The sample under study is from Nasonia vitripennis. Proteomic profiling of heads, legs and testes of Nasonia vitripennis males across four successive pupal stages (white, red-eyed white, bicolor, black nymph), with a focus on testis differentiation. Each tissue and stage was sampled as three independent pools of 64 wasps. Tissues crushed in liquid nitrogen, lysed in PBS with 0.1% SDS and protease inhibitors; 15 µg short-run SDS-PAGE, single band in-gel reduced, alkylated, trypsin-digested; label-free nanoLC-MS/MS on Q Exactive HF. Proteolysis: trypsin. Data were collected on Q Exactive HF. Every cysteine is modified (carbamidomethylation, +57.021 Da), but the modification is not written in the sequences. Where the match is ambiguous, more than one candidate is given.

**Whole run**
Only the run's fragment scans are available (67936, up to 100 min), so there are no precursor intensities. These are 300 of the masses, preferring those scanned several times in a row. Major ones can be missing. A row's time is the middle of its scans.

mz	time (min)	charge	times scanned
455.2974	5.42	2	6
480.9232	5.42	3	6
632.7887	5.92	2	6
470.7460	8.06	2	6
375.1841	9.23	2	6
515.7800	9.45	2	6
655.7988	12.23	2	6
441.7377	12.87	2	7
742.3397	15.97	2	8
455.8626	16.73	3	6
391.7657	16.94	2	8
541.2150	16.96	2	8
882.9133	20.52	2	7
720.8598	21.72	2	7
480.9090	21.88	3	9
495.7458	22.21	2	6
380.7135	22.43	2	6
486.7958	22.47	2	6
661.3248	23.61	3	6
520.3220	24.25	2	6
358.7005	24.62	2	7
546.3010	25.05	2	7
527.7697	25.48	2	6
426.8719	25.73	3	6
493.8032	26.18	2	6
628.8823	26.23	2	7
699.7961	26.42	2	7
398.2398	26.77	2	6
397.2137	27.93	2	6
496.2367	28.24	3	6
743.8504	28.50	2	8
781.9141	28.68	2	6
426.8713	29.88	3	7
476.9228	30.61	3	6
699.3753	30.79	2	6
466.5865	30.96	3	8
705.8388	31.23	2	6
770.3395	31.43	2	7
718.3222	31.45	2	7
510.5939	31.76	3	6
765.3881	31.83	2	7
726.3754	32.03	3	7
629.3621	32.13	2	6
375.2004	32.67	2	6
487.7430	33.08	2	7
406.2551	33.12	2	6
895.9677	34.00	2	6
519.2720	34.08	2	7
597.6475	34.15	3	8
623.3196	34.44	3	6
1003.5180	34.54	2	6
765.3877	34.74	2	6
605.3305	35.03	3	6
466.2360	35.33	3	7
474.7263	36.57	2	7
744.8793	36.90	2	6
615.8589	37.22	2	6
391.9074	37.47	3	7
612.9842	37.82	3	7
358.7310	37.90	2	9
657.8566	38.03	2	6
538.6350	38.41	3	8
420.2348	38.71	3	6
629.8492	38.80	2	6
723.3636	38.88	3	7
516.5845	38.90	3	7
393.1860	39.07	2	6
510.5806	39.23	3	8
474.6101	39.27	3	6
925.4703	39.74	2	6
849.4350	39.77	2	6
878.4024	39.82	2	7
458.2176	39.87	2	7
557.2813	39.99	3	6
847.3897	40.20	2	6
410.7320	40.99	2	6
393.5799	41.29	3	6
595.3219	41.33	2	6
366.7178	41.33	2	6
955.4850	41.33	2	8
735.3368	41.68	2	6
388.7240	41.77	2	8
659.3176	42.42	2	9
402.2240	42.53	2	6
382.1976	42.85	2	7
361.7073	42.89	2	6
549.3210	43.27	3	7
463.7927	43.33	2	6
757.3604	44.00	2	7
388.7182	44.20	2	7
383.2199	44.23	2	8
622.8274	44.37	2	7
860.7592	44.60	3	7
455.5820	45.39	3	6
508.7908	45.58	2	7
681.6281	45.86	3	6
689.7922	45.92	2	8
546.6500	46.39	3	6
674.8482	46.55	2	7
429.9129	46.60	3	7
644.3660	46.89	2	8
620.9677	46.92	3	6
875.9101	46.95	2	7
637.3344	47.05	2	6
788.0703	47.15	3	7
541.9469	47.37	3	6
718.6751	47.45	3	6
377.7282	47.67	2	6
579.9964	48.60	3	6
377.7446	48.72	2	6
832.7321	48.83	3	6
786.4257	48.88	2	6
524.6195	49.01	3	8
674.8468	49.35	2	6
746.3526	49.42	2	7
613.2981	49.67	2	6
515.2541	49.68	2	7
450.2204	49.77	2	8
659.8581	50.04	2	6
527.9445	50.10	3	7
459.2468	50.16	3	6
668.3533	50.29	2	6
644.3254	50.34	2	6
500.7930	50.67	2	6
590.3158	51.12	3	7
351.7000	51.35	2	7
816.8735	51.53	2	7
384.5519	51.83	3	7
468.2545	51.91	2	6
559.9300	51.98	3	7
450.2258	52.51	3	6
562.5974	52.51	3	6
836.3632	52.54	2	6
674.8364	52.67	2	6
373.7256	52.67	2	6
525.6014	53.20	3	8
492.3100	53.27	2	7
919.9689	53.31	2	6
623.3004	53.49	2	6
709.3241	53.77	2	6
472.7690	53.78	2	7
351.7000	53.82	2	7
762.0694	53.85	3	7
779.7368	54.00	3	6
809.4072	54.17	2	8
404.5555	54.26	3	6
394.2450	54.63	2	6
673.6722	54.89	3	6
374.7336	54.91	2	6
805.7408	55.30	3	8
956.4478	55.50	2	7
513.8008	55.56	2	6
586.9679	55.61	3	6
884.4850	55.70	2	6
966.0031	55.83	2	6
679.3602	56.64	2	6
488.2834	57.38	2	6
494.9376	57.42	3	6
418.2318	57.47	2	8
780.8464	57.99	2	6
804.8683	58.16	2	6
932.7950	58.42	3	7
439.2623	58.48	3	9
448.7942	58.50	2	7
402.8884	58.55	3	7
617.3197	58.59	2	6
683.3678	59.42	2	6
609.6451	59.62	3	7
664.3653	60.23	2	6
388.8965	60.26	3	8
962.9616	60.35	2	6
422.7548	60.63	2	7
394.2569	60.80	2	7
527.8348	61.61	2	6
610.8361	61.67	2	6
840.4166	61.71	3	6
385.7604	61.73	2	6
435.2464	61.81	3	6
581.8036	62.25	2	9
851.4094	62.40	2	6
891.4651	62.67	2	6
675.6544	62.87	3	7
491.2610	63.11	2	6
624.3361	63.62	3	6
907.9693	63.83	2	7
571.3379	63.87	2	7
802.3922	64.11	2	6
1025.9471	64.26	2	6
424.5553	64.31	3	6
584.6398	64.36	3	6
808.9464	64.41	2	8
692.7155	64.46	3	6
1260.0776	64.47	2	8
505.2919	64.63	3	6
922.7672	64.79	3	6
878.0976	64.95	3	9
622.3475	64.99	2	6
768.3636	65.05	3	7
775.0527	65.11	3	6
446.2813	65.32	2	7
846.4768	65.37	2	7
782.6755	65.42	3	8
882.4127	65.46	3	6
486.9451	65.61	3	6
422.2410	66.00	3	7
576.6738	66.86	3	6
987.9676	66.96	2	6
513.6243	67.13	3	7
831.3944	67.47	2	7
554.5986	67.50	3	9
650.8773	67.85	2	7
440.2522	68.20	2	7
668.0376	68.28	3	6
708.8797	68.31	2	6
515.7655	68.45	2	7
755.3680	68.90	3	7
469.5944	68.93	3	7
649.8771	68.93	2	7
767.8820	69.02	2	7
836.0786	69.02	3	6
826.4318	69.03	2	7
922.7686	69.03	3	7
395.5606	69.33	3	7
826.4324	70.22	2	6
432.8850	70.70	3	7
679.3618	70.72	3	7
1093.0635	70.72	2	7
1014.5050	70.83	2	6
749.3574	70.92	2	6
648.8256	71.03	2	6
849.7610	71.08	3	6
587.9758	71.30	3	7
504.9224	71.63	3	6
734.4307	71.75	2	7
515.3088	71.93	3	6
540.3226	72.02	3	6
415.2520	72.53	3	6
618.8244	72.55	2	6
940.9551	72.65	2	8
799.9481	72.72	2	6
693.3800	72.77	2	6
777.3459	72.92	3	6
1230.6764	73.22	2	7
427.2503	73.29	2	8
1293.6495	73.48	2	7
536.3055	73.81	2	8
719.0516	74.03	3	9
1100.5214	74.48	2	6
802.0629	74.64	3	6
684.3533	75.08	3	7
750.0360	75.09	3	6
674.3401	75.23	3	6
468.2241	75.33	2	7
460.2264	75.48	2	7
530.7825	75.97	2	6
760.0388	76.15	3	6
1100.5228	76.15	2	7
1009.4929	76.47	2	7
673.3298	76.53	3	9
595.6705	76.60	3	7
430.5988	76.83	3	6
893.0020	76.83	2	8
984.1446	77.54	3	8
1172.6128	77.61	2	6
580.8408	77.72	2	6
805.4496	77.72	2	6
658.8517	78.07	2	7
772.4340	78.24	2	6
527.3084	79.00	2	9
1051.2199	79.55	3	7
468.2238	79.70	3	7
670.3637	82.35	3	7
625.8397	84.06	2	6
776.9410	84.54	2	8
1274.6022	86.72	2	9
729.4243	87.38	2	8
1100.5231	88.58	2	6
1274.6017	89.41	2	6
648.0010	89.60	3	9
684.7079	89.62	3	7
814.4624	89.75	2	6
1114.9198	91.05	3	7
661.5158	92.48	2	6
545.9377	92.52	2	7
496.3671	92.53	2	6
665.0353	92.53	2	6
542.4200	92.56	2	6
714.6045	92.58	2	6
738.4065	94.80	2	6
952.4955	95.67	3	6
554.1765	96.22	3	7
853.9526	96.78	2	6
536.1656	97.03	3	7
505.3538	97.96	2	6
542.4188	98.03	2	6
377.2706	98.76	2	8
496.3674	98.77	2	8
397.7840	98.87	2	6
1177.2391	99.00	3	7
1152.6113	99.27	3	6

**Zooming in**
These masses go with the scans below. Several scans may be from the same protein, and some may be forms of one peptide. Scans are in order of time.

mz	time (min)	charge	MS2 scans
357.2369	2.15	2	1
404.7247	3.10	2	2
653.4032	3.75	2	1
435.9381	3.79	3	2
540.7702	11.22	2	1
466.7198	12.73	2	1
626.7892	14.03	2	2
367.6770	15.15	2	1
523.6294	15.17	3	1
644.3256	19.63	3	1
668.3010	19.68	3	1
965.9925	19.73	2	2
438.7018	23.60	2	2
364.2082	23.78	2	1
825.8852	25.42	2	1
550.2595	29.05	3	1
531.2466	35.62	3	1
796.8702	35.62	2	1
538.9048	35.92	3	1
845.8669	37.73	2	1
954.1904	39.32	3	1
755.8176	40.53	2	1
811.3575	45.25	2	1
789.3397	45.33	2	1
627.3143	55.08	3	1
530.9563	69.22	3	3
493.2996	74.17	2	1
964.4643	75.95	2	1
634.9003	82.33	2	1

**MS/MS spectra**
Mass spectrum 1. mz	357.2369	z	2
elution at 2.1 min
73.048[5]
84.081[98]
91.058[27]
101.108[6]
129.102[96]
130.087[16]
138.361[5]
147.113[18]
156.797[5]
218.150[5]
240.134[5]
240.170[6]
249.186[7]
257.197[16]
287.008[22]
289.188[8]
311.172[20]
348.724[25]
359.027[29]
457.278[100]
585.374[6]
Peaks accounted for:
m/z 84.081: immonium K-NH3
m/z 101.108: a1
m/z 129.102: y1-H2O
m/z 130.087: y1-NH3
m/z 147.113: y1
m/z 218.150: y2
m/z 240.134: internal PAA
m/z 240.170: b2-NH3
m/z 257.197: b2
m/z 289.188: y3
m/z 311.172: internal PAAA
m/z 348.724: precursor-NH3++
m/z 457.278: y5
m/z 585.374: y6
Ranking:
1. KKPAAAK 99%

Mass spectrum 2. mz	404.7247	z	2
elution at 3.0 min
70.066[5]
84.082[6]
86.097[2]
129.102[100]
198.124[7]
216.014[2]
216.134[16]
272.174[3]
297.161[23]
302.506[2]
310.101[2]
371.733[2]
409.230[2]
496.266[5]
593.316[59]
Peaks accounted for:
m/z 70.066: immonium P
m/z 84.082: immonium K-NH3
m/z 198.124: b2-H2O
m/z 216.134: b2
m/z 272.174: y2
m/z 297.161: y5++
m/z 409.230: y3
m/z 496.266: y4
m/z 593.316: y5
Ranking:
1. SKPSHPR 95%

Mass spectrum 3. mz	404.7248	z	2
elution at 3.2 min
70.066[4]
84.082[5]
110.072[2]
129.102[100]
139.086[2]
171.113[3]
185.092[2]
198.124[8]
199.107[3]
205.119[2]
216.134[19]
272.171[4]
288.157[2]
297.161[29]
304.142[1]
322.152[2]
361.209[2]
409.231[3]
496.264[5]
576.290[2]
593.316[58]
Same precursor as scan 2 and at about the same time. The peaks in common include that scan's b2, y2, y3, y4, y5 and y5++.
Peaks accounted for:
m/z 70.066: immonium P
m/z 84.082: immonium K-NH3
m/z 110.072: immonium H
m/z 185.092: internal PS
m/z 198.124: b2-H2O
m/z 199.107: b2-NH3
m/z 216.134: b2
m/z 272.171: y2
m/z 288.157: y5-H2O++
m/z 297.161: y5++
m/z 304.142: internal PSH-H2O
m/z 322.152: internal PSH
m/z 361.209: y6++
m/z 409.231: y3
m/z 496.264: y4
m/z 576.290: y5-NH3
m/z 593.316: y5
Ranking:
1. SKPSHPR 99%

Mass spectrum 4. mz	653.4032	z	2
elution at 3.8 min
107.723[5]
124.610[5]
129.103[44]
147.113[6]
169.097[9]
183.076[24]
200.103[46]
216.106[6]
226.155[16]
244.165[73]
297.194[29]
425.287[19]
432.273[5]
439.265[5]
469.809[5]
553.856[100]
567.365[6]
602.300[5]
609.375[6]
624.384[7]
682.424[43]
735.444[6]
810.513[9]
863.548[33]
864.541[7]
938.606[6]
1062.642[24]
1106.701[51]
Peaks accounted for:
m/z 129.103: y1-H2O
m/z 147.113: y1
m/z 169.097: internal PA
m/z 183.076: b2-NH3
m/z 200.103: b2
m/z 226.155: y2-H2O
m/z 244.165: y2
m/z 297.194: internal PAK
m/z 425.287: y4-H2O
m/z 439.265: internal PAAAK
m/z 469.809: y9++
m/z 553.856: y11++
m/z 609.375: y12-NH3++
m/z 624.384: b6
m/z 682.424: y7
m/z 810.513: y8
m/z 938.606: y9
m/z 1062.642: b11
m/z 1106.701: y11
Ranking:
1. AQPAKKPAAAKPK 99%

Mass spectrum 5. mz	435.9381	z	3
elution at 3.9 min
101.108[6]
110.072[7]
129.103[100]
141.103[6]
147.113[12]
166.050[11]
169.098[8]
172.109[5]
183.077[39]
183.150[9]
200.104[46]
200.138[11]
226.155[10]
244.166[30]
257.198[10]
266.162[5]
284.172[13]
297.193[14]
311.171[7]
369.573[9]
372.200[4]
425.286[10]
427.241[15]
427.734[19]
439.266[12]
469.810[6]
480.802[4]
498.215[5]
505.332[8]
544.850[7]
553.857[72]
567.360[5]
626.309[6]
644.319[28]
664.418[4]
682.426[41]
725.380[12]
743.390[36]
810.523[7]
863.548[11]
The same neutral mass as scan 4, in a different charge state and at about the same time. Recurring here: that scan's b2, y1, y2, y7, y8, y9++ and y11++.
Peaks accounted for:
m/z 101.108: immonium K
m/z 129.103: y1-H2O
m/z 147.113: y1
m/z 172.109: a2
m/z 183.077: b2-NH3
m/z 200.104: b2
m/z 226.155: y2-H2O
m/z 244.166: y2
m/z 297.193: internal PAK
m/z 311.171: internal PAAA
m/z 369.573: y11+++
m/z 425.286: y4-H2O
m/z 439.266: internal PAAAK
m/z 469.810: y9++
m/z 505.332: y10++
m/z 553.857: y11++
m/z 682.426: y7
m/z 810.523: y8
Ranking:
1. AQPAKKPAAAKPK 99%

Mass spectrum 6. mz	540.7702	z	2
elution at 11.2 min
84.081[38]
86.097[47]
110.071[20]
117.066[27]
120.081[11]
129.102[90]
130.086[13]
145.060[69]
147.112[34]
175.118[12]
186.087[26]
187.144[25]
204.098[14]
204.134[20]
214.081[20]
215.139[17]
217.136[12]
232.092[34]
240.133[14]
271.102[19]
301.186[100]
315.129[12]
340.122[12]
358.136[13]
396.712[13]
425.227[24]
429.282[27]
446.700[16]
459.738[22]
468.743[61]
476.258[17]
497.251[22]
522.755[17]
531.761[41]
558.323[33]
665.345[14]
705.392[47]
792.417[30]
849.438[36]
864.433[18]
Peaks accounted for:
m/z 84.081: immonium K-NH3
m/z 117.066: a2
m/z 120.081: immonium F
m/z 129.102: y1-H2O
m/z 130.086: y1-NH3
m/z 145.060: b2
m/z 147.112: y1
m/z 204.098: a3
m/z 204.134: y2
m/z 214.081: b3-H2O
m/z 232.092: b3
m/z 271.102: b4-H2O
m/z 301.186: y3
m/z 358.136: b5-H2O
m/z 396.712: y7++
m/z 425.227: y8++
m/z 429.282: y4
m/z 459.738: y9-H2O++
m/z 468.743: y9++
m/z 497.251: y10++
m/z 531.761: precursor-H2O++
m/z 558.323: y5
m/z 705.392: y6
m/z 792.417: y7
m/z 849.438: y8
Ranking:
1. SGSGSFEKPGK 99%

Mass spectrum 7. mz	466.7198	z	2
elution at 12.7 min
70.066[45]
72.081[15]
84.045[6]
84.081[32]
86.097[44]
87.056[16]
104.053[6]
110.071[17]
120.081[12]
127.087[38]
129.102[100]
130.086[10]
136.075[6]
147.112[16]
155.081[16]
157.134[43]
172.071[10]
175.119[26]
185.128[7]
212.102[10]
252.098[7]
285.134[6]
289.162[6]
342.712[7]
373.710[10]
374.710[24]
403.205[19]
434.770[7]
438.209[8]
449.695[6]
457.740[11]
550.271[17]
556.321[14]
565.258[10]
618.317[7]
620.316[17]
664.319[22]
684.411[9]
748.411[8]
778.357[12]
Peaks accounted for:
m/z 70.066: immonium P
m/z 87.056: immonium N
m/z 120.081: immonium F
m/z 127.087: a2
m/z 155.081: b2
m/z 175.119: y1
m/z 252.098: b3-NH3
m/z 289.162: y2
m/z 403.205: y3
m/z 438.209: y7++
m/z 550.271: y4
m/z 664.319: y5
m/z 778.357: y6
Ranking:
1. GPNNFNNR 99%

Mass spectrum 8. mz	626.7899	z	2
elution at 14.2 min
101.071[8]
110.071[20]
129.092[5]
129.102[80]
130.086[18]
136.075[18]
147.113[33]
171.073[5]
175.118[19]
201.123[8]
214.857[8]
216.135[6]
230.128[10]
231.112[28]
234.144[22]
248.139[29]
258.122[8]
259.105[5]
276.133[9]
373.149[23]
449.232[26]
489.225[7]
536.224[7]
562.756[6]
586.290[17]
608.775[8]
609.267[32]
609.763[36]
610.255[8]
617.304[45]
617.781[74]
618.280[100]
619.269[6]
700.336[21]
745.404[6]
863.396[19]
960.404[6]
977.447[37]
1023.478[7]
Peaks accounted for:
m/z 101.071: a1
m/z 110.071: immonium H
m/z 129.102: y1-H2O
m/z 130.086: y1-NH3
m/z 136.075: immonium Y
m/z 147.113: y1
m/z 216.135: y2-H2O
m/z 234.144: y2
m/z 248.139: a2
m/z 258.122: b2-H2O
m/z 259.105: b2-NH3
m/z 276.133: b2
m/z 373.149: b3-NH3
m/z 449.232: y5
m/z 489.225: y9++
m/z 562.756: y10++
m/z 586.290: y6
m/z 617.781: precursor-H2O++
m/z 618.280: precursor-NH3++
m/z 700.336: y7
m/z 863.396: y8
m/z 960.404: y9-NH3
m/z 977.447: y9
Ranking:
1. QFNYNHGGTSK 99%

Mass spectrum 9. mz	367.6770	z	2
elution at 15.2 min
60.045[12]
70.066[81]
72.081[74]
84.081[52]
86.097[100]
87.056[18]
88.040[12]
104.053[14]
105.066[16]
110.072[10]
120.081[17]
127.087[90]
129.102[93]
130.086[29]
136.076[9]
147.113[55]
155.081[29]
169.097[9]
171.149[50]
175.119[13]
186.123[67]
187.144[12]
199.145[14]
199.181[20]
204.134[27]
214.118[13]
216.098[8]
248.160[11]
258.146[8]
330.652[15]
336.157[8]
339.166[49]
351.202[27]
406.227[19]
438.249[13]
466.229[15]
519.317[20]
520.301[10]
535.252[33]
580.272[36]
Peaks accounted for:
m/z 70.066: immonium P
m/z 84.081: immonium K-NH3
m/z 87.056: immonium N
m/z 88.040: immonium D
m/z 120.081: immonium F
m/z 127.087: a2
m/z 129.102: y1-H2O
m/z 130.086: y1-NH3
m/z 147.113: y1
m/z 155.081: b2
m/z 186.123: y2-H2O
m/z 204.134: y2
m/z 330.652: y6-NH3++
m/z 339.166: y6++
m/z 351.202: y3
m/z 466.229: y4
m/z 580.272: y5
Ranking:
1. GPNDFGK 99%

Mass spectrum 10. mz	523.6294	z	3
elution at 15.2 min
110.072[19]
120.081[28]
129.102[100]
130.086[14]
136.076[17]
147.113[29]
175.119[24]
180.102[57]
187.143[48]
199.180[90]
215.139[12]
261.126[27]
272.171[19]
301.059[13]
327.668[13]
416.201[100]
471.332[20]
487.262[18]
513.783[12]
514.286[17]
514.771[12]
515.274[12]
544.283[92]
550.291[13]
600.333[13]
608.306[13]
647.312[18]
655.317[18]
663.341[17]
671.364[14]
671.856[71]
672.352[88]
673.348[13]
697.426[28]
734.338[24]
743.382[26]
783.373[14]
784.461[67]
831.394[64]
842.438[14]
Peaks accounted for:
m/z 175.119: y1
m/z 199.180: a2
m/z 272.171: y2
m/z 327.668: y7-H2O++
m/z 487.262: y5
m/z 544.283: y6
m/z 550.291: y11++
m/z 655.317: y7-NH3
m/z 663.341: y13-NH3++
m/z 671.856: y13++
m/z 672.352: y7
m/z 743.382: y8
m/z 842.438: y9
Ranking:
1. LIKDKEVAQGGSAPR 99%

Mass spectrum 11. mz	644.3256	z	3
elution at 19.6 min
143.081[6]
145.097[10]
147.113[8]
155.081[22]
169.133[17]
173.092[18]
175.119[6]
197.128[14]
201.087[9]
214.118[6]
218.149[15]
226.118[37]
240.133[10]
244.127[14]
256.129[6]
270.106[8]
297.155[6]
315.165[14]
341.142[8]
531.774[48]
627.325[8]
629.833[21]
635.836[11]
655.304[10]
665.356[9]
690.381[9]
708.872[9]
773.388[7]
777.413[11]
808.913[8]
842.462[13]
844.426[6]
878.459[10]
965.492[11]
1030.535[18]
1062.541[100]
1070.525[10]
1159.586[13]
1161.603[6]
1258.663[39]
Peaks accounted for:
m/z 143.081: internal AA
m/z 145.097: a2
m/z 147.113: y1
m/z 155.081: b2-H2O
m/z 169.133: internal PV-CO
m/z 173.092: b2
m/z 197.128: internal PV
m/z 201.087: internal AE
m/z 214.118: internal AAA
m/z 226.118: b3-H2O
m/z 244.127: b3
m/z 256.129: internal SAP
m/z 297.155: b4-H2O
m/z 315.165: b4
m/z 531.774: y11++
m/z 629.833: y13++
m/z 655.304: b8-H2O
m/z 665.356: y14++
m/z 690.381: y7
m/z 708.872: y15++
m/z 773.388: y16++
m/z 777.413: y8
m/z 808.913: y17++
m/z 844.426: y18++
m/z 878.459: y9
m/z 965.492: y10
m/z 1062.541: y11
m/z 1161.603: y12
m/z 1258.663: y13
Ranking:
1. ATAAAESAPVPSTSGSSSPKK 90%

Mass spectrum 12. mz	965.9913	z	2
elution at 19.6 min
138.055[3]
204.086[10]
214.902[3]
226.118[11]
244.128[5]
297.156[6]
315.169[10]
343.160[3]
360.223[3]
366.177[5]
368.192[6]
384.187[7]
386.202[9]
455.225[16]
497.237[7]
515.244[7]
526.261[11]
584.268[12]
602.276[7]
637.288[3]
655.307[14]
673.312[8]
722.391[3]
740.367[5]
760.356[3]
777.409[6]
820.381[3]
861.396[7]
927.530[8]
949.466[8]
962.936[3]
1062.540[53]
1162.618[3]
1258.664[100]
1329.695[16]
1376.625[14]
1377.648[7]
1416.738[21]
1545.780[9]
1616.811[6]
The same neutral mass as scan 11, in a different charge state and at about the same time. Recurring here: scan 11's b3, b4, y8, y11 and y13.
Peaks accounted for:
m/z 226.118: b3-H2O
m/z 244.128: b3
m/z 297.156: b4-H2O
m/z 315.169: b4
m/z 343.160: internal AAAE
m/z 368.192: b5-H2O
m/z 386.202: b5
m/z 497.237: b6-H2O
m/z 515.244: b6
m/z 584.268: b7-H2O
m/z 602.276: b7
m/z 655.307: b8-H2O
m/z 673.312: b8
m/z 777.409: y8
m/z 1062.540: y11
m/z 1258.664: y13
m/z 1329.695: y14
m/z 1416.738: y15
m/z 1545.780: y16
m/z 1616.811: y17
Ranking:
1. ATAAAESAPVPSTSGSSSPKK 90%

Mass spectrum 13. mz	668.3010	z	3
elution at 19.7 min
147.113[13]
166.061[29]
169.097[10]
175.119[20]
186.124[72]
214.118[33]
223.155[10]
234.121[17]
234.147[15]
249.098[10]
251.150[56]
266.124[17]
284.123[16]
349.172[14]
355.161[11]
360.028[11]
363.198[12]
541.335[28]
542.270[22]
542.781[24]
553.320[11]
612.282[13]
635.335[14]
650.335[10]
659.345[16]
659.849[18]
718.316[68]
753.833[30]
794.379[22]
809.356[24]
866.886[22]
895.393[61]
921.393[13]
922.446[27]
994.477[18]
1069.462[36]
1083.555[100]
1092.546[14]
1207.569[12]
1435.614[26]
Peaks accounted for:
m/z 175.119: y1
m/z 186.124: a2
m/z 214.118: b2
m/z 284.123: internal GPE
m/z 355.161: internal GPEA
m/z 363.198: y3
m/z 612.282: y11++
m/z 718.316: y13++
m/z 753.833: y14++
m/z 809.356: y15-H2O++
m/z 866.886: y16++
m/z 895.393: y17++
m/z 921.393: y8
m/z 1435.614: y13
Ranking:
1. NVGPEAPDSSKENAEDSTR 90%

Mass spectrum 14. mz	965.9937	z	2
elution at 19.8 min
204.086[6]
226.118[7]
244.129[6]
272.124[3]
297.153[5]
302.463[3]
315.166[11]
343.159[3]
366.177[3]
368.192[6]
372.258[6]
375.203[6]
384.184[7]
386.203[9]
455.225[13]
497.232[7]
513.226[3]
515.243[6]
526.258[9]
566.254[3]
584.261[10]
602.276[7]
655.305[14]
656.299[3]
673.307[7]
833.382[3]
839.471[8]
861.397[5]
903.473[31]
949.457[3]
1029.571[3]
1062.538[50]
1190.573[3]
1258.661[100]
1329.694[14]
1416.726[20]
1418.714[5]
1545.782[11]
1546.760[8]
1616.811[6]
The same precursor as scan 12 and at about the same time. The peaks in common include that scan's b7, b8, y11, y13, y14, y15, y16 and y17.
Peaks accounted for:
m/z 226.118: b3-H2O
m/z 244.129: b3
m/z 272.124: internal AAE
m/z 297.153: b4-H2O
m/z 315.166: b4
m/z 343.159: internal AAAE
m/z 368.192: b5-H2O
m/z 372.258: y3
m/z 386.203: b5
m/z 497.232: b6-H2O
m/z 515.243: b6
m/z 584.261: b7-H2O
m/z 602.276: b7
m/z 655.305: b8-H2O
m/z 673.307: b8
m/z 1062.538: y11
m/z 1258.661: y13
m/z 1329.694: y14
m/z 1416.726: y15
m/z 1545.782: y16
m/z 1616.811: y17
Ranking:
1. ATAAAESAPVPSTSGSSSPKK 90%

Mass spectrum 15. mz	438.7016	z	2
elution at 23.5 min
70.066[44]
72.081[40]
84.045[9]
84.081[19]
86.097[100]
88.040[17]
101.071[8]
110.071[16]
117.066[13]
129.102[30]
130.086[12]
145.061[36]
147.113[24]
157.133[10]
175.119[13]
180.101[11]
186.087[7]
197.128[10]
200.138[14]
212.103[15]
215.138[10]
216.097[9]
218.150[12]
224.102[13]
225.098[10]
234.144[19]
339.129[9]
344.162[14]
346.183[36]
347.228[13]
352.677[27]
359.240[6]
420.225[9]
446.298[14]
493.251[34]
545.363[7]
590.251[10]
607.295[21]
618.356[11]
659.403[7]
Peaks accounted for:
m/z 70.066: immonium P
m/z 88.040: a1
m/z 145.061: a2
m/z 175.119: y1
m/z 344.162: y6-NH3++
m/z 346.183: y3
m/z 352.677: y6++
m/z 493.251: y4
m/z 607.295: y5
Ranking:
1. DGPNFGNR 90%
Likely also present: SGANVVLSK, charge 2, m/z 437.75; its peaks: y1 147.113, b3 216.097, y2 234.144, y3 347.228, y4 446.298, y5 545.363, y6 659.403

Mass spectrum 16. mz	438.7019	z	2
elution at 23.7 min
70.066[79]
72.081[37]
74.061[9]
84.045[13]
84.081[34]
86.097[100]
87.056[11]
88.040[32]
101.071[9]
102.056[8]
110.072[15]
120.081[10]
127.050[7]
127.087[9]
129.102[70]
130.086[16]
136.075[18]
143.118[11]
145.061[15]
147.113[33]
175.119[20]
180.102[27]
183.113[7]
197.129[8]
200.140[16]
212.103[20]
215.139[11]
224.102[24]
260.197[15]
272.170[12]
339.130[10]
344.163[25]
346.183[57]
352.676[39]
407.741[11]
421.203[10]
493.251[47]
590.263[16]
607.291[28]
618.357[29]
The same precursor as scan 15 and at about the same time. Shared peaks include scan 15's y1, y3, y4, y5 and y6++.
Peaks accounted for:
m/z 70.066: immonium P
m/z 87.056: immonium N
m/z 88.040: a1
m/z 120.081: immonium F
m/z 145.061: a2
m/z 175.119: y1
m/z 344.163: y6-NH3++
m/z 346.183: y3
m/z 352.676: y6++
m/z 493.251: y4
m/z 590.263: y5-NH3
m/z 607.291: y5
Ranking:
1. DGPNFGNR 95%

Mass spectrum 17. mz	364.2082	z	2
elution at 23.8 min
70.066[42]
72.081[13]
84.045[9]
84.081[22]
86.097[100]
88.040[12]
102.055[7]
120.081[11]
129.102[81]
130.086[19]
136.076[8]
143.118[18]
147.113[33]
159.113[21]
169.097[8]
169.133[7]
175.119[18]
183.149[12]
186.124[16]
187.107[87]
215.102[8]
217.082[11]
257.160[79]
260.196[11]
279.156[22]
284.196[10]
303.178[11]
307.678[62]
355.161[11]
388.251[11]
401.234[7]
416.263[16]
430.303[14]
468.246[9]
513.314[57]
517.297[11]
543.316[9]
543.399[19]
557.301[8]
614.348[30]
Peaks accounted for:
m/z 70.066: immonium P
m/z 72.081: immonium V
m/z 84.045: immonium E-H2O
m/z 86.097: immonium L/I
m/z 102.055: immonium E
m/z 143.118: a2
m/z 175.119: y1
m/z 279.156: y5++
m/z 557.301: y5
Ranking:
1. GLPVEGR 80%
2. something unlisted 20%

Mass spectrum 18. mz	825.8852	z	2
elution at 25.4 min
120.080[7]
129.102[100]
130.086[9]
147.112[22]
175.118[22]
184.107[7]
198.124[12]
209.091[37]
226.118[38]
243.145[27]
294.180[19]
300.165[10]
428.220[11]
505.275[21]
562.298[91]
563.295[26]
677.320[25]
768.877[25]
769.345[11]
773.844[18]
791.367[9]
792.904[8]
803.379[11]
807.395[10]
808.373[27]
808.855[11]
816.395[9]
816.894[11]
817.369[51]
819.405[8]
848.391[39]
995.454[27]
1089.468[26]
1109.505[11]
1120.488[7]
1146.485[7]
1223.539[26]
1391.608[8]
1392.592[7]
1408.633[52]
Peaks accounted for:
m/z 120.080: immonium F
m/z 129.102: y1-H2O
m/z 130.086: y1-NH3
m/z 147.112: y1
m/z 226.118: b2-NH3
m/z 243.145: b2
m/z 294.180: y2
m/z 300.165: b3
m/z 428.220: b4
m/z 505.275: y4
m/z 562.298: y5
m/z 677.320: y6
m/z 791.367: y7
m/z 803.379: b7
m/z 817.369: precursor-NH3++
m/z 848.391: y8
m/z 995.454: y9
m/z 1089.468: b10
m/z 1109.505: y10
m/z 1146.485: b11
m/z 1223.539: y11
m/z 1391.608: y13-NH3
m/z 1408.633: y13
Ranking:
1. NKGQNNFGNDGPNFK 99%

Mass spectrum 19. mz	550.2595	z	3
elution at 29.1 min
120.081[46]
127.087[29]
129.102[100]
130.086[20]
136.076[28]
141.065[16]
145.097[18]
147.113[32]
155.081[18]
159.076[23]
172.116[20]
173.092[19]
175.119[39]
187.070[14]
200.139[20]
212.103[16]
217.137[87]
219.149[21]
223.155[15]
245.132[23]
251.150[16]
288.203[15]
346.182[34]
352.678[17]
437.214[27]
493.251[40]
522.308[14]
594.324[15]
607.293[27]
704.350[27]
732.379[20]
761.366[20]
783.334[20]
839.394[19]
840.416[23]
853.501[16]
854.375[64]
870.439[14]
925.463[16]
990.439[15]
Peaks accounted for:
m/z 120.081: immonium F
m/z 127.087: a2
m/z 155.081: b2
m/z 175.119: y1
m/z 346.182: y3
m/z 352.678: y6++
m/z 493.251: y4
m/z 607.293: y5
m/z 704.350: y6
m/z 761.366: y7
m/z 990.439: y9
Ranking:
1. GPNNFKNDGPNFGNR via the M+1 peak 95%

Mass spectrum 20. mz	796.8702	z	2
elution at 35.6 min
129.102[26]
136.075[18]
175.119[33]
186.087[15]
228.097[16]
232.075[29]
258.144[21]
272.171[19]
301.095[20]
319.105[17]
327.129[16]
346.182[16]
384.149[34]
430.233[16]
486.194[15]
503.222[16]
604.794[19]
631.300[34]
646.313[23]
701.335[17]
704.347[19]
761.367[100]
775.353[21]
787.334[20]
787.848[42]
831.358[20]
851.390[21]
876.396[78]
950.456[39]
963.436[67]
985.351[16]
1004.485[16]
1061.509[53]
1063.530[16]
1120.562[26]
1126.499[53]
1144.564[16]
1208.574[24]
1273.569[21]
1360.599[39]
Peaks accounted for:
m/z 175.119: y1
m/z 327.129: internal PND
m/z 346.182: y3
m/z 384.149: b4
m/z 604.794: y11++
m/z 704.347: y6
m/z 761.367: y7
m/z 787.848: precursor-NH3++
m/z 831.358: b8
m/z 876.396: y8
m/z 1004.485: y9
m/z 1061.509: y10
m/z 1208.574: y11
Ranking:
1. GPNDFGKDGPNFGNR via the M+1 peak 99%

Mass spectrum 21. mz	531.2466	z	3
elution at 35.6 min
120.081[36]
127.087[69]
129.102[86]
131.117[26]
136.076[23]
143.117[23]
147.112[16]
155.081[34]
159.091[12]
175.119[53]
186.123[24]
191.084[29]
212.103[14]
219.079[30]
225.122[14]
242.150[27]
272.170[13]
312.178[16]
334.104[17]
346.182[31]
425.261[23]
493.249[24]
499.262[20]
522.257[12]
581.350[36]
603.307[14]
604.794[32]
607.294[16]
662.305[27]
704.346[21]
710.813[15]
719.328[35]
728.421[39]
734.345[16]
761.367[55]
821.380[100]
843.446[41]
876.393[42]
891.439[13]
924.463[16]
Relative to scan 16, this peptide measures about 715.33 Da heavier. The peaks in common include scan 16's y1, y3, y4 and y5.
Peaks accounted for:
m/z 120.081: immonium F
m/z 127.087: a2
m/z 155.081: b2
m/z 175.119: y1
m/z 186.123: internal GK
m/z 212.103: internal PN
m/z 346.182: y3
m/z 493.249: y4
m/z 522.257: y10-H2O++
m/z 604.794: y11++
m/z 607.294: y5
m/z 662.305: y12++
m/z 704.346: y6
m/z 710.813: y13-NH3++
m/z 719.328: y13++
m/z 761.367: y7
m/z 876.393: y8
Ranking:
1. GPNDFGKDGPNFGNR 99%

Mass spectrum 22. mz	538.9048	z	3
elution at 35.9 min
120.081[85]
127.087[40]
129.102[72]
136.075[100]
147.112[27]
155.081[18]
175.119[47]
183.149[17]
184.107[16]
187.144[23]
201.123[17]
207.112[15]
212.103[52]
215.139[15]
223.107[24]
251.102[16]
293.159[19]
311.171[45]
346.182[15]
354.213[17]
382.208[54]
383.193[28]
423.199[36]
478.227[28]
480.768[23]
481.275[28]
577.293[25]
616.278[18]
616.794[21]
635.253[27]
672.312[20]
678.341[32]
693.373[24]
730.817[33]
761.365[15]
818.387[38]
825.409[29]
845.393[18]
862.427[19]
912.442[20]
Peaks accounted for:
m/z 120.081: immonium F
m/z 127.087: a2
m/z 155.081: b2
m/z 175.119: y1
m/z 212.103: internal GGP
m/z 346.182: y3
m/z 478.227: y9++
m/z 616.278: y11++
m/z 730.817: y13++
m/z 761.365: y7
m/z 818.387: y8
Ranking:
1. GPNDFEHGGPNFGNR 99%

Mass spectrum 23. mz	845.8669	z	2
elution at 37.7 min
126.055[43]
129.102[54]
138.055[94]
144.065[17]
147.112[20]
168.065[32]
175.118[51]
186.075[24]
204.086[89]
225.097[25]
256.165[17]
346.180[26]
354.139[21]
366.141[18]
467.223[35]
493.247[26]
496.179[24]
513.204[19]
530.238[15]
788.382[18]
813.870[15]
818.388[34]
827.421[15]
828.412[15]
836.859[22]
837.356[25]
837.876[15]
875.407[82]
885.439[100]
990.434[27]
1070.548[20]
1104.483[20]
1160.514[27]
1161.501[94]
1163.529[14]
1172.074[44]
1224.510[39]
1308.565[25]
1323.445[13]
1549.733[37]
Peaks accounted for:
m/z 175.118: y1
m/z 346.180: y3
m/z 366.141: b4-NH3
m/z 493.247: y4
m/z 513.204: b5-NH3
m/z 530.238: b5
m/z 818.388: y7
m/z 836.859: precursor-H2O++
m/z 837.356: precursor-NH3++
m/z 875.407: y8
m/z 990.434: y9
m/z 1104.483: y10
m/z 1161.501: y11
m/z 1308.565: y12
Ranking:
1. GPNNFGNDGPNNFGNR 99%

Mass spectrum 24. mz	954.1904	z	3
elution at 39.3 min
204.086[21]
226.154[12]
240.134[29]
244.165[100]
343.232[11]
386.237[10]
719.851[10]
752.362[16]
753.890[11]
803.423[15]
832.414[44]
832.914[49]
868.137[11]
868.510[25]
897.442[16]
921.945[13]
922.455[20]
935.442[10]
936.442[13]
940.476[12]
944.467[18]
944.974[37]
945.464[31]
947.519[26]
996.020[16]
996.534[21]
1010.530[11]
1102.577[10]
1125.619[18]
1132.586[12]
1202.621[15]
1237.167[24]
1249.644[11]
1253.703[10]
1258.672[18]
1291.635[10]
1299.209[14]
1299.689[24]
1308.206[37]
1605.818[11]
Peaks accounted for: no assignments
Ranking: no confident match

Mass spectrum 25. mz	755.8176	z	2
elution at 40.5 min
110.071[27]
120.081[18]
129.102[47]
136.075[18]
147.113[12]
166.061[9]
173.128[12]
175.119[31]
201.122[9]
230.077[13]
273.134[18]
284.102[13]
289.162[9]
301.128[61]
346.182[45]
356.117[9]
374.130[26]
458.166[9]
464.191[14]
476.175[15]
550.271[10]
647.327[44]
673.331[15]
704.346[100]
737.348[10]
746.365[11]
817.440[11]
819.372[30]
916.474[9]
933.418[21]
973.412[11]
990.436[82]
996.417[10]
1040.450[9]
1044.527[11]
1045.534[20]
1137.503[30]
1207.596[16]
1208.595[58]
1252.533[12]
Peaks accounted for:
m/z 120.081: immonium F
m/z 175.119: y1
m/z 230.077: internal ND
m/z 289.162: y2
m/z 346.182: y3
m/z 356.117: b4-H2O
m/z 374.130: b4
m/z 550.271: y5
m/z 647.327: y6
m/z 704.346: y7
m/z 819.372: y8
m/z 933.418: y9
m/z 973.412: y10-NH3
m/z 990.436: y10
m/z 1137.503: y11
m/z 1252.533: y12
Ranking:
1. GSNDFGNDGPGFGNR 99%

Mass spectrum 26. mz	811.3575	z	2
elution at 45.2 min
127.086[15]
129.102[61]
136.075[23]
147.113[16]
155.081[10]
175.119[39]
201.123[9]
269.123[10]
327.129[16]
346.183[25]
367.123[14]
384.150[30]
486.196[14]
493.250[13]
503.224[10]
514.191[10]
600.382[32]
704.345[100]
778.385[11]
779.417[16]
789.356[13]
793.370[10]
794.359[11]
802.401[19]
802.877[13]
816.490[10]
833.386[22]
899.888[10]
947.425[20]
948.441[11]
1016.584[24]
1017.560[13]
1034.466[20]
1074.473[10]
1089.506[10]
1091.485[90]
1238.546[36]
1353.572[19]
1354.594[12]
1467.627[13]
Peaks accounted for:
m/z 127.086: a2
m/z 155.081: b2
m/z 175.119: y1
m/z 269.123: b3
m/z 327.129: internal PND
m/z 346.183: y3
m/z 367.123: b4-NH3
m/z 384.150: b4
m/z 493.250: y4
m/z 514.191: b5-NH3
m/z 704.345: y6
m/z 833.386: y7
m/z 947.425: y8
m/z 1034.466: y9
m/z 1091.485: y10
m/z 1238.546: y11
m/z 1353.572: y12
m/z 1467.627: y13
Ranking:
1. GPNDFGSNEPNFGNR 90%

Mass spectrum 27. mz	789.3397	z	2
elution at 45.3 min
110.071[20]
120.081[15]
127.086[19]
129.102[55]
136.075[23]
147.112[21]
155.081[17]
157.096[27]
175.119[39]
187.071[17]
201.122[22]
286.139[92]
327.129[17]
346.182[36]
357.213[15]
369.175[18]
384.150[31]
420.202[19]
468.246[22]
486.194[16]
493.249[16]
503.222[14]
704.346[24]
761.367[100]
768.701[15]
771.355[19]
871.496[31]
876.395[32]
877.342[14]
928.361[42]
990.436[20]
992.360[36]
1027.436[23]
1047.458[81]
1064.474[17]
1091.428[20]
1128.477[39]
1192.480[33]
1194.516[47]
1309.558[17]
Compared with scan 16, this peptide measures about 701.28 Da heavier. The peaks in common include scan 16's y1, y3 and y4.
Peaks accounted for:
m/z 120.081: immonium F
m/z 127.086: a2
m/z 155.081: b2
m/z 175.119: y1
m/z 327.129: internal PND
m/z 346.182: y3
m/z 384.150: b4
m/z 493.249: y4
m/z 704.346: y6
m/z 761.367: y7
m/z 876.395: y8
m/z 990.436: y9
m/z 1047.458: y10
m/z 1194.516: y11
m/z 1309.558: y12
Ranking:
1. GPNDFGNDGPNFGNR 99%

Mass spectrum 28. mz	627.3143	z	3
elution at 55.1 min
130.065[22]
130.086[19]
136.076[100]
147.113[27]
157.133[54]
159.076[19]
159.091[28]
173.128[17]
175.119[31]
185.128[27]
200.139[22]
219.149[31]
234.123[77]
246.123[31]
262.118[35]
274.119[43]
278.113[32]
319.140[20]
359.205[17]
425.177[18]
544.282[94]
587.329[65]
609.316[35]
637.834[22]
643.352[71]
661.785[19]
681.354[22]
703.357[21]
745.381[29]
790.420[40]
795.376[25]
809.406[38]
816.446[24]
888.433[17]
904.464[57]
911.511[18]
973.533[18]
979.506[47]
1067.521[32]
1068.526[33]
Peaks accounted for:
m/z 175.119: y1
m/z 234.123: a2
m/z 262.118: b2
m/z 319.140: b3
m/z 587.329: y5
m/z 637.834: y12++
m/z 681.354: y13++
m/z 745.381: y15++
m/z 809.406: y17++
Ranking:
1. NFGAGASGPFGSNKPPFAR via the M+1 peak 99%

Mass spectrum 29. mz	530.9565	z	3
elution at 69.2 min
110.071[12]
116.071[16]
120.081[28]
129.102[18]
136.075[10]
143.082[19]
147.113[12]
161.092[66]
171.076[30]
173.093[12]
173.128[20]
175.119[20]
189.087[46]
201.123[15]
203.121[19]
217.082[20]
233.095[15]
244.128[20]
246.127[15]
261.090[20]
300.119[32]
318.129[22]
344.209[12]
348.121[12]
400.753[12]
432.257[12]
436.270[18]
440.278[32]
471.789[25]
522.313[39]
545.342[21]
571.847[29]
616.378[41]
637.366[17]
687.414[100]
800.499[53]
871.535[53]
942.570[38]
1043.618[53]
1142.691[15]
Peaks accounted for:
m/z 143.082: internal AA
m/z 161.092: a2
m/z 171.076: b2-H2O
m/z 173.093: internal TA
m/z 173.128: internal VT-CO
m/z 175.119: y1
m/z 189.087: b2
m/z 201.123: internal VT
m/z 217.082: internal SE
m/z 233.095: internal EM-CO
m/z 244.128: internal TAA
m/z 261.090: internal EM
m/z 300.119: b3-H2O
m/z 318.129: b3
m/z 344.209: y6++
m/z 348.121: internal SEM
m/z 400.753: y7++
m/z 432.257: y3
m/z 436.270: y8++
m/z 471.789: y9++
m/z 522.313: y10++
m/z 545.342: y4
m/z 571.847: y11++
m/z 616.378: y5
m/z 637.366: y12++
m/z 687.414: y6
m/z 800.499: y7
m/z 871.535: y8
m/z 942.570: y9
m/z 1043.618: y10
m/z 1142.691: y11
Ranking:
1. TSEMVTAAIAALKER 99%

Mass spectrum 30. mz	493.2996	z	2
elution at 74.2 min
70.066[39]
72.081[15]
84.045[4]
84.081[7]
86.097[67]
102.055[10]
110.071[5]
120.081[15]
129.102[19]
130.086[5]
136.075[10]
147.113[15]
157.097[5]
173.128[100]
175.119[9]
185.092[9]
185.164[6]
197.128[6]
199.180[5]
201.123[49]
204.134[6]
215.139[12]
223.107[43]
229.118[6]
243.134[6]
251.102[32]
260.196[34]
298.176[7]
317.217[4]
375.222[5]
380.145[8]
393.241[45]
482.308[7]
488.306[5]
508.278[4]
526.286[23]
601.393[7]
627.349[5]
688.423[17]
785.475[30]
Peaks accounted for:
m/z 70.066: immonium P
m/z 84.081: immonium K-NH3
m/z 86.097: immonium L/I
m/z 129.102: y1-H2O
m/z 130.086: y1-NH3
m/z 147.113: y1
m/z 157.097: internal PS-CO
m/z 173.128: a2
m/z 185.092: internal PS
m/z 201.123: b2
m/z 229.118: internal LD
m/z 260.196: y2
m/z 298.176: b3
m/z 375.222: y3
m/z 393.241: y7++
m/z 488.306: y4
m/z 526.286: internal PSLLD
m/z 601.393: y5
m/z 688.423: y6
m/z 785.475: y7
Ranking:
1. SIPSLLDLK 99%

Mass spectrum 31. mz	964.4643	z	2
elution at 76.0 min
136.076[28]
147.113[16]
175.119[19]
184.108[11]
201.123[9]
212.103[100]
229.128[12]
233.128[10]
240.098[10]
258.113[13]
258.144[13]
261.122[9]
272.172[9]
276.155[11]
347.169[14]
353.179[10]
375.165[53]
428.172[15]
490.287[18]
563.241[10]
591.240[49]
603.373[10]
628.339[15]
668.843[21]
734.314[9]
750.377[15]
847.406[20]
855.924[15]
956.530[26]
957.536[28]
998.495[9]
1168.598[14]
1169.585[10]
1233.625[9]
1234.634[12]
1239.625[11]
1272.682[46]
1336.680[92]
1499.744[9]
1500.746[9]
Peaks accounted for: no assignments
Ranking: no peptide assigned
Several fragments fit a peptide of similar m/z: TDPNYPAGFM(ox)DVITIEK, charge 2, m/z 963.96; its peaks: y1 147.113, y2 276.155, y4 490.287, b5 591.240, y5 603.373, y10 1168.598, y11 1239.625, y12 1336.680, y13 1499.744

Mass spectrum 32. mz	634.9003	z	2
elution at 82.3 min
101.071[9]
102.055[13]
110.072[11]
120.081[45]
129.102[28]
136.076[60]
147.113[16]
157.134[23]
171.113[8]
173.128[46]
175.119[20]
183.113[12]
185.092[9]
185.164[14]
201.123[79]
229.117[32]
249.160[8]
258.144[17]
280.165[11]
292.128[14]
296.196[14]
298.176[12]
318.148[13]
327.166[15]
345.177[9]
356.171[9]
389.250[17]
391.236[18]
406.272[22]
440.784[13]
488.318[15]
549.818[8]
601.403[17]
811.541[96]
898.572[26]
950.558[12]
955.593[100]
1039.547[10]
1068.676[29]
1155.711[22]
Peaks accounted for:
m/z 171.113: internal IG
m/z 173.128: a2
m/z 175.119: y1
m/z 183.113: b2-H2O
m/z 185.092: internal SP
m/z 201.123: b2
m/z 258.144: internal SIG
m/z 280.165: internal SPL-H2O
m/z 296.196: b3-H2O
m/z 298.176: internal SPL
m/z 345.177: internal SIGS
m/z 389.250: y3
m/z 406.272: y7++
m/z 440.784: y8-H2O++
m/z 488.318: y4
m/z 601.403: y5
m/z 811.541: y7
m/z 898.572: y8
m/z 955.593: y9
m/z 1068.676: y10
m/z 1155.711: y11
Ranking:
1. ISIGSPLLVLTR 99%

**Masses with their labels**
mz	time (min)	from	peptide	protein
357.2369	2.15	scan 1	KKPAAAK	H15 domain-containing protein (A0A7M7GBZ1)
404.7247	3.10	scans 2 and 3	SKPSHPR	H15 domain-containing protein (A0A7M7GBZ1)
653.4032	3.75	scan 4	AQPAKKPAAAKPK	H15 domain-containing protein (A0A7M7GBZ1)
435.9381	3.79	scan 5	AQPAKKPAAAKPK	H15 domain-containing protein (A0A7M7GBZ1)
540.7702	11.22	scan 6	SGSGSFEKPGK	YLP motif-containing protein 1 (A0A7M7IRU7)
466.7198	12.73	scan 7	GPNNFNNR	YLP motif-containing protein 1 (A0A7M7IRU7)
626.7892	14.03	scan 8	QFNYNHGGTSK	YLP motif-containing protein 1 (A0A7M7IRU7)
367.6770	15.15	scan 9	GPNDFGK	YLP motif-containing protein 1 (A0A7M7IRU7)
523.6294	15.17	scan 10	LIKDKEVAQGGSAPR	YLP motif-containing protein 1 (A0A7M7IRU7)
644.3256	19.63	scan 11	ATAAAESAPVPSTSGSSSPKK	H15 domain-containing protein (A0A7M7GBZ1)
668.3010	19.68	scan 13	NVGPEAPDSSKENAEDSTR	YLP motif-containing protein 1 (A0A7M7IRU7)
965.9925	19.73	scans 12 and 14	ATAAAESAPVPSTSGSSSPKK	H15 domain-containing protein (A0A7M7GBZ1)
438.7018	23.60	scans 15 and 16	DGPNFGNR	YLP motif-containing protein 1 (A0A7M7IRU7)
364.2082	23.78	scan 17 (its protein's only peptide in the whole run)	GLPVEGR (uncertain)	Retinol dehydrogenase 11 (A0A7M7LMN0), if the peptide is right (rests on one peptide)
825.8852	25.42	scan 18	NKGQNNFGNDGPNFK	YLP motif-containing protein 1 (A0A7M7IRU7)
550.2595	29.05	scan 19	GPNNFKNDGPNFGNR via the M+1 peak	YLP motif-containing protein 1 (A0A7M7IRU7)
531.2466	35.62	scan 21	GPNDFGKDGPNFGNR	YLP motif-containing protein 1 (A0A7M7IRU7)
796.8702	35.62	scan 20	GPNDFGKDGPNFGNR via the M+1 peak	YLP motif-containing protein 1 (A0A7M7IRU7)
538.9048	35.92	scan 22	GPNDFEHGGPNFGNR	a variant or close relative of YLP motif-containing protein 1 (A0A7M7IRU7)
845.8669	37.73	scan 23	GPNNFGNDGPNNFGNR	YLP motif-containing protein 1 (A0A7M7IRU7)
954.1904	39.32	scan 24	no label	-
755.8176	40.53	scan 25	GSNDFGNDGPGFGNR	YLP motif-containing protein 1 (A0A7M7IRU7)
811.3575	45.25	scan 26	GPNDFGSNEPNFGNR	YLP motif-containing protein 1 (A0A7M7IRU7)
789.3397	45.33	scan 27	GPNDFGNDGPNFGNR	YLP motif-containing protein 1 (A0A7M7IRU7)
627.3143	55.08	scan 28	NFGAGASGPFGSNKPPFAR via the M+1 peak	YLP motif-containing protein 1 (A0A7M7IRU7)
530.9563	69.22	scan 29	TSEMVTAAIAALKER	H15 domain-containing protein (A0A7M7GBZ1)
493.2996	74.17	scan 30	SIPSLLDLK	YLP motif-containing protein 1 (A0A7M7IRU7)
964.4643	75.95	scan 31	no label	-
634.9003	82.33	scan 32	ISIGSPLLVLTR	YLP motif-containing protein 1 (A0A7M7IRU7)

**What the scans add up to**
- Scans 1, 2, 3, 4, 5, 11, 12, 14 and 29: 5 peptides of H15 domain-containing protein (100120749, A0A7M7GBZ1). These scans cover residues 5-25, 38-59, 140-146 and 216-228 of its 240 residues.
- Scans 6, 7, 8, 9, 10, 13, 15, 16, 18, 19, 20, 21, 22, 23, 25, 26, 27, 28, 30 and 32: 18 peptides of YLP motif-containing protein 1 (A0A7M7IRU7) or of its close relatives.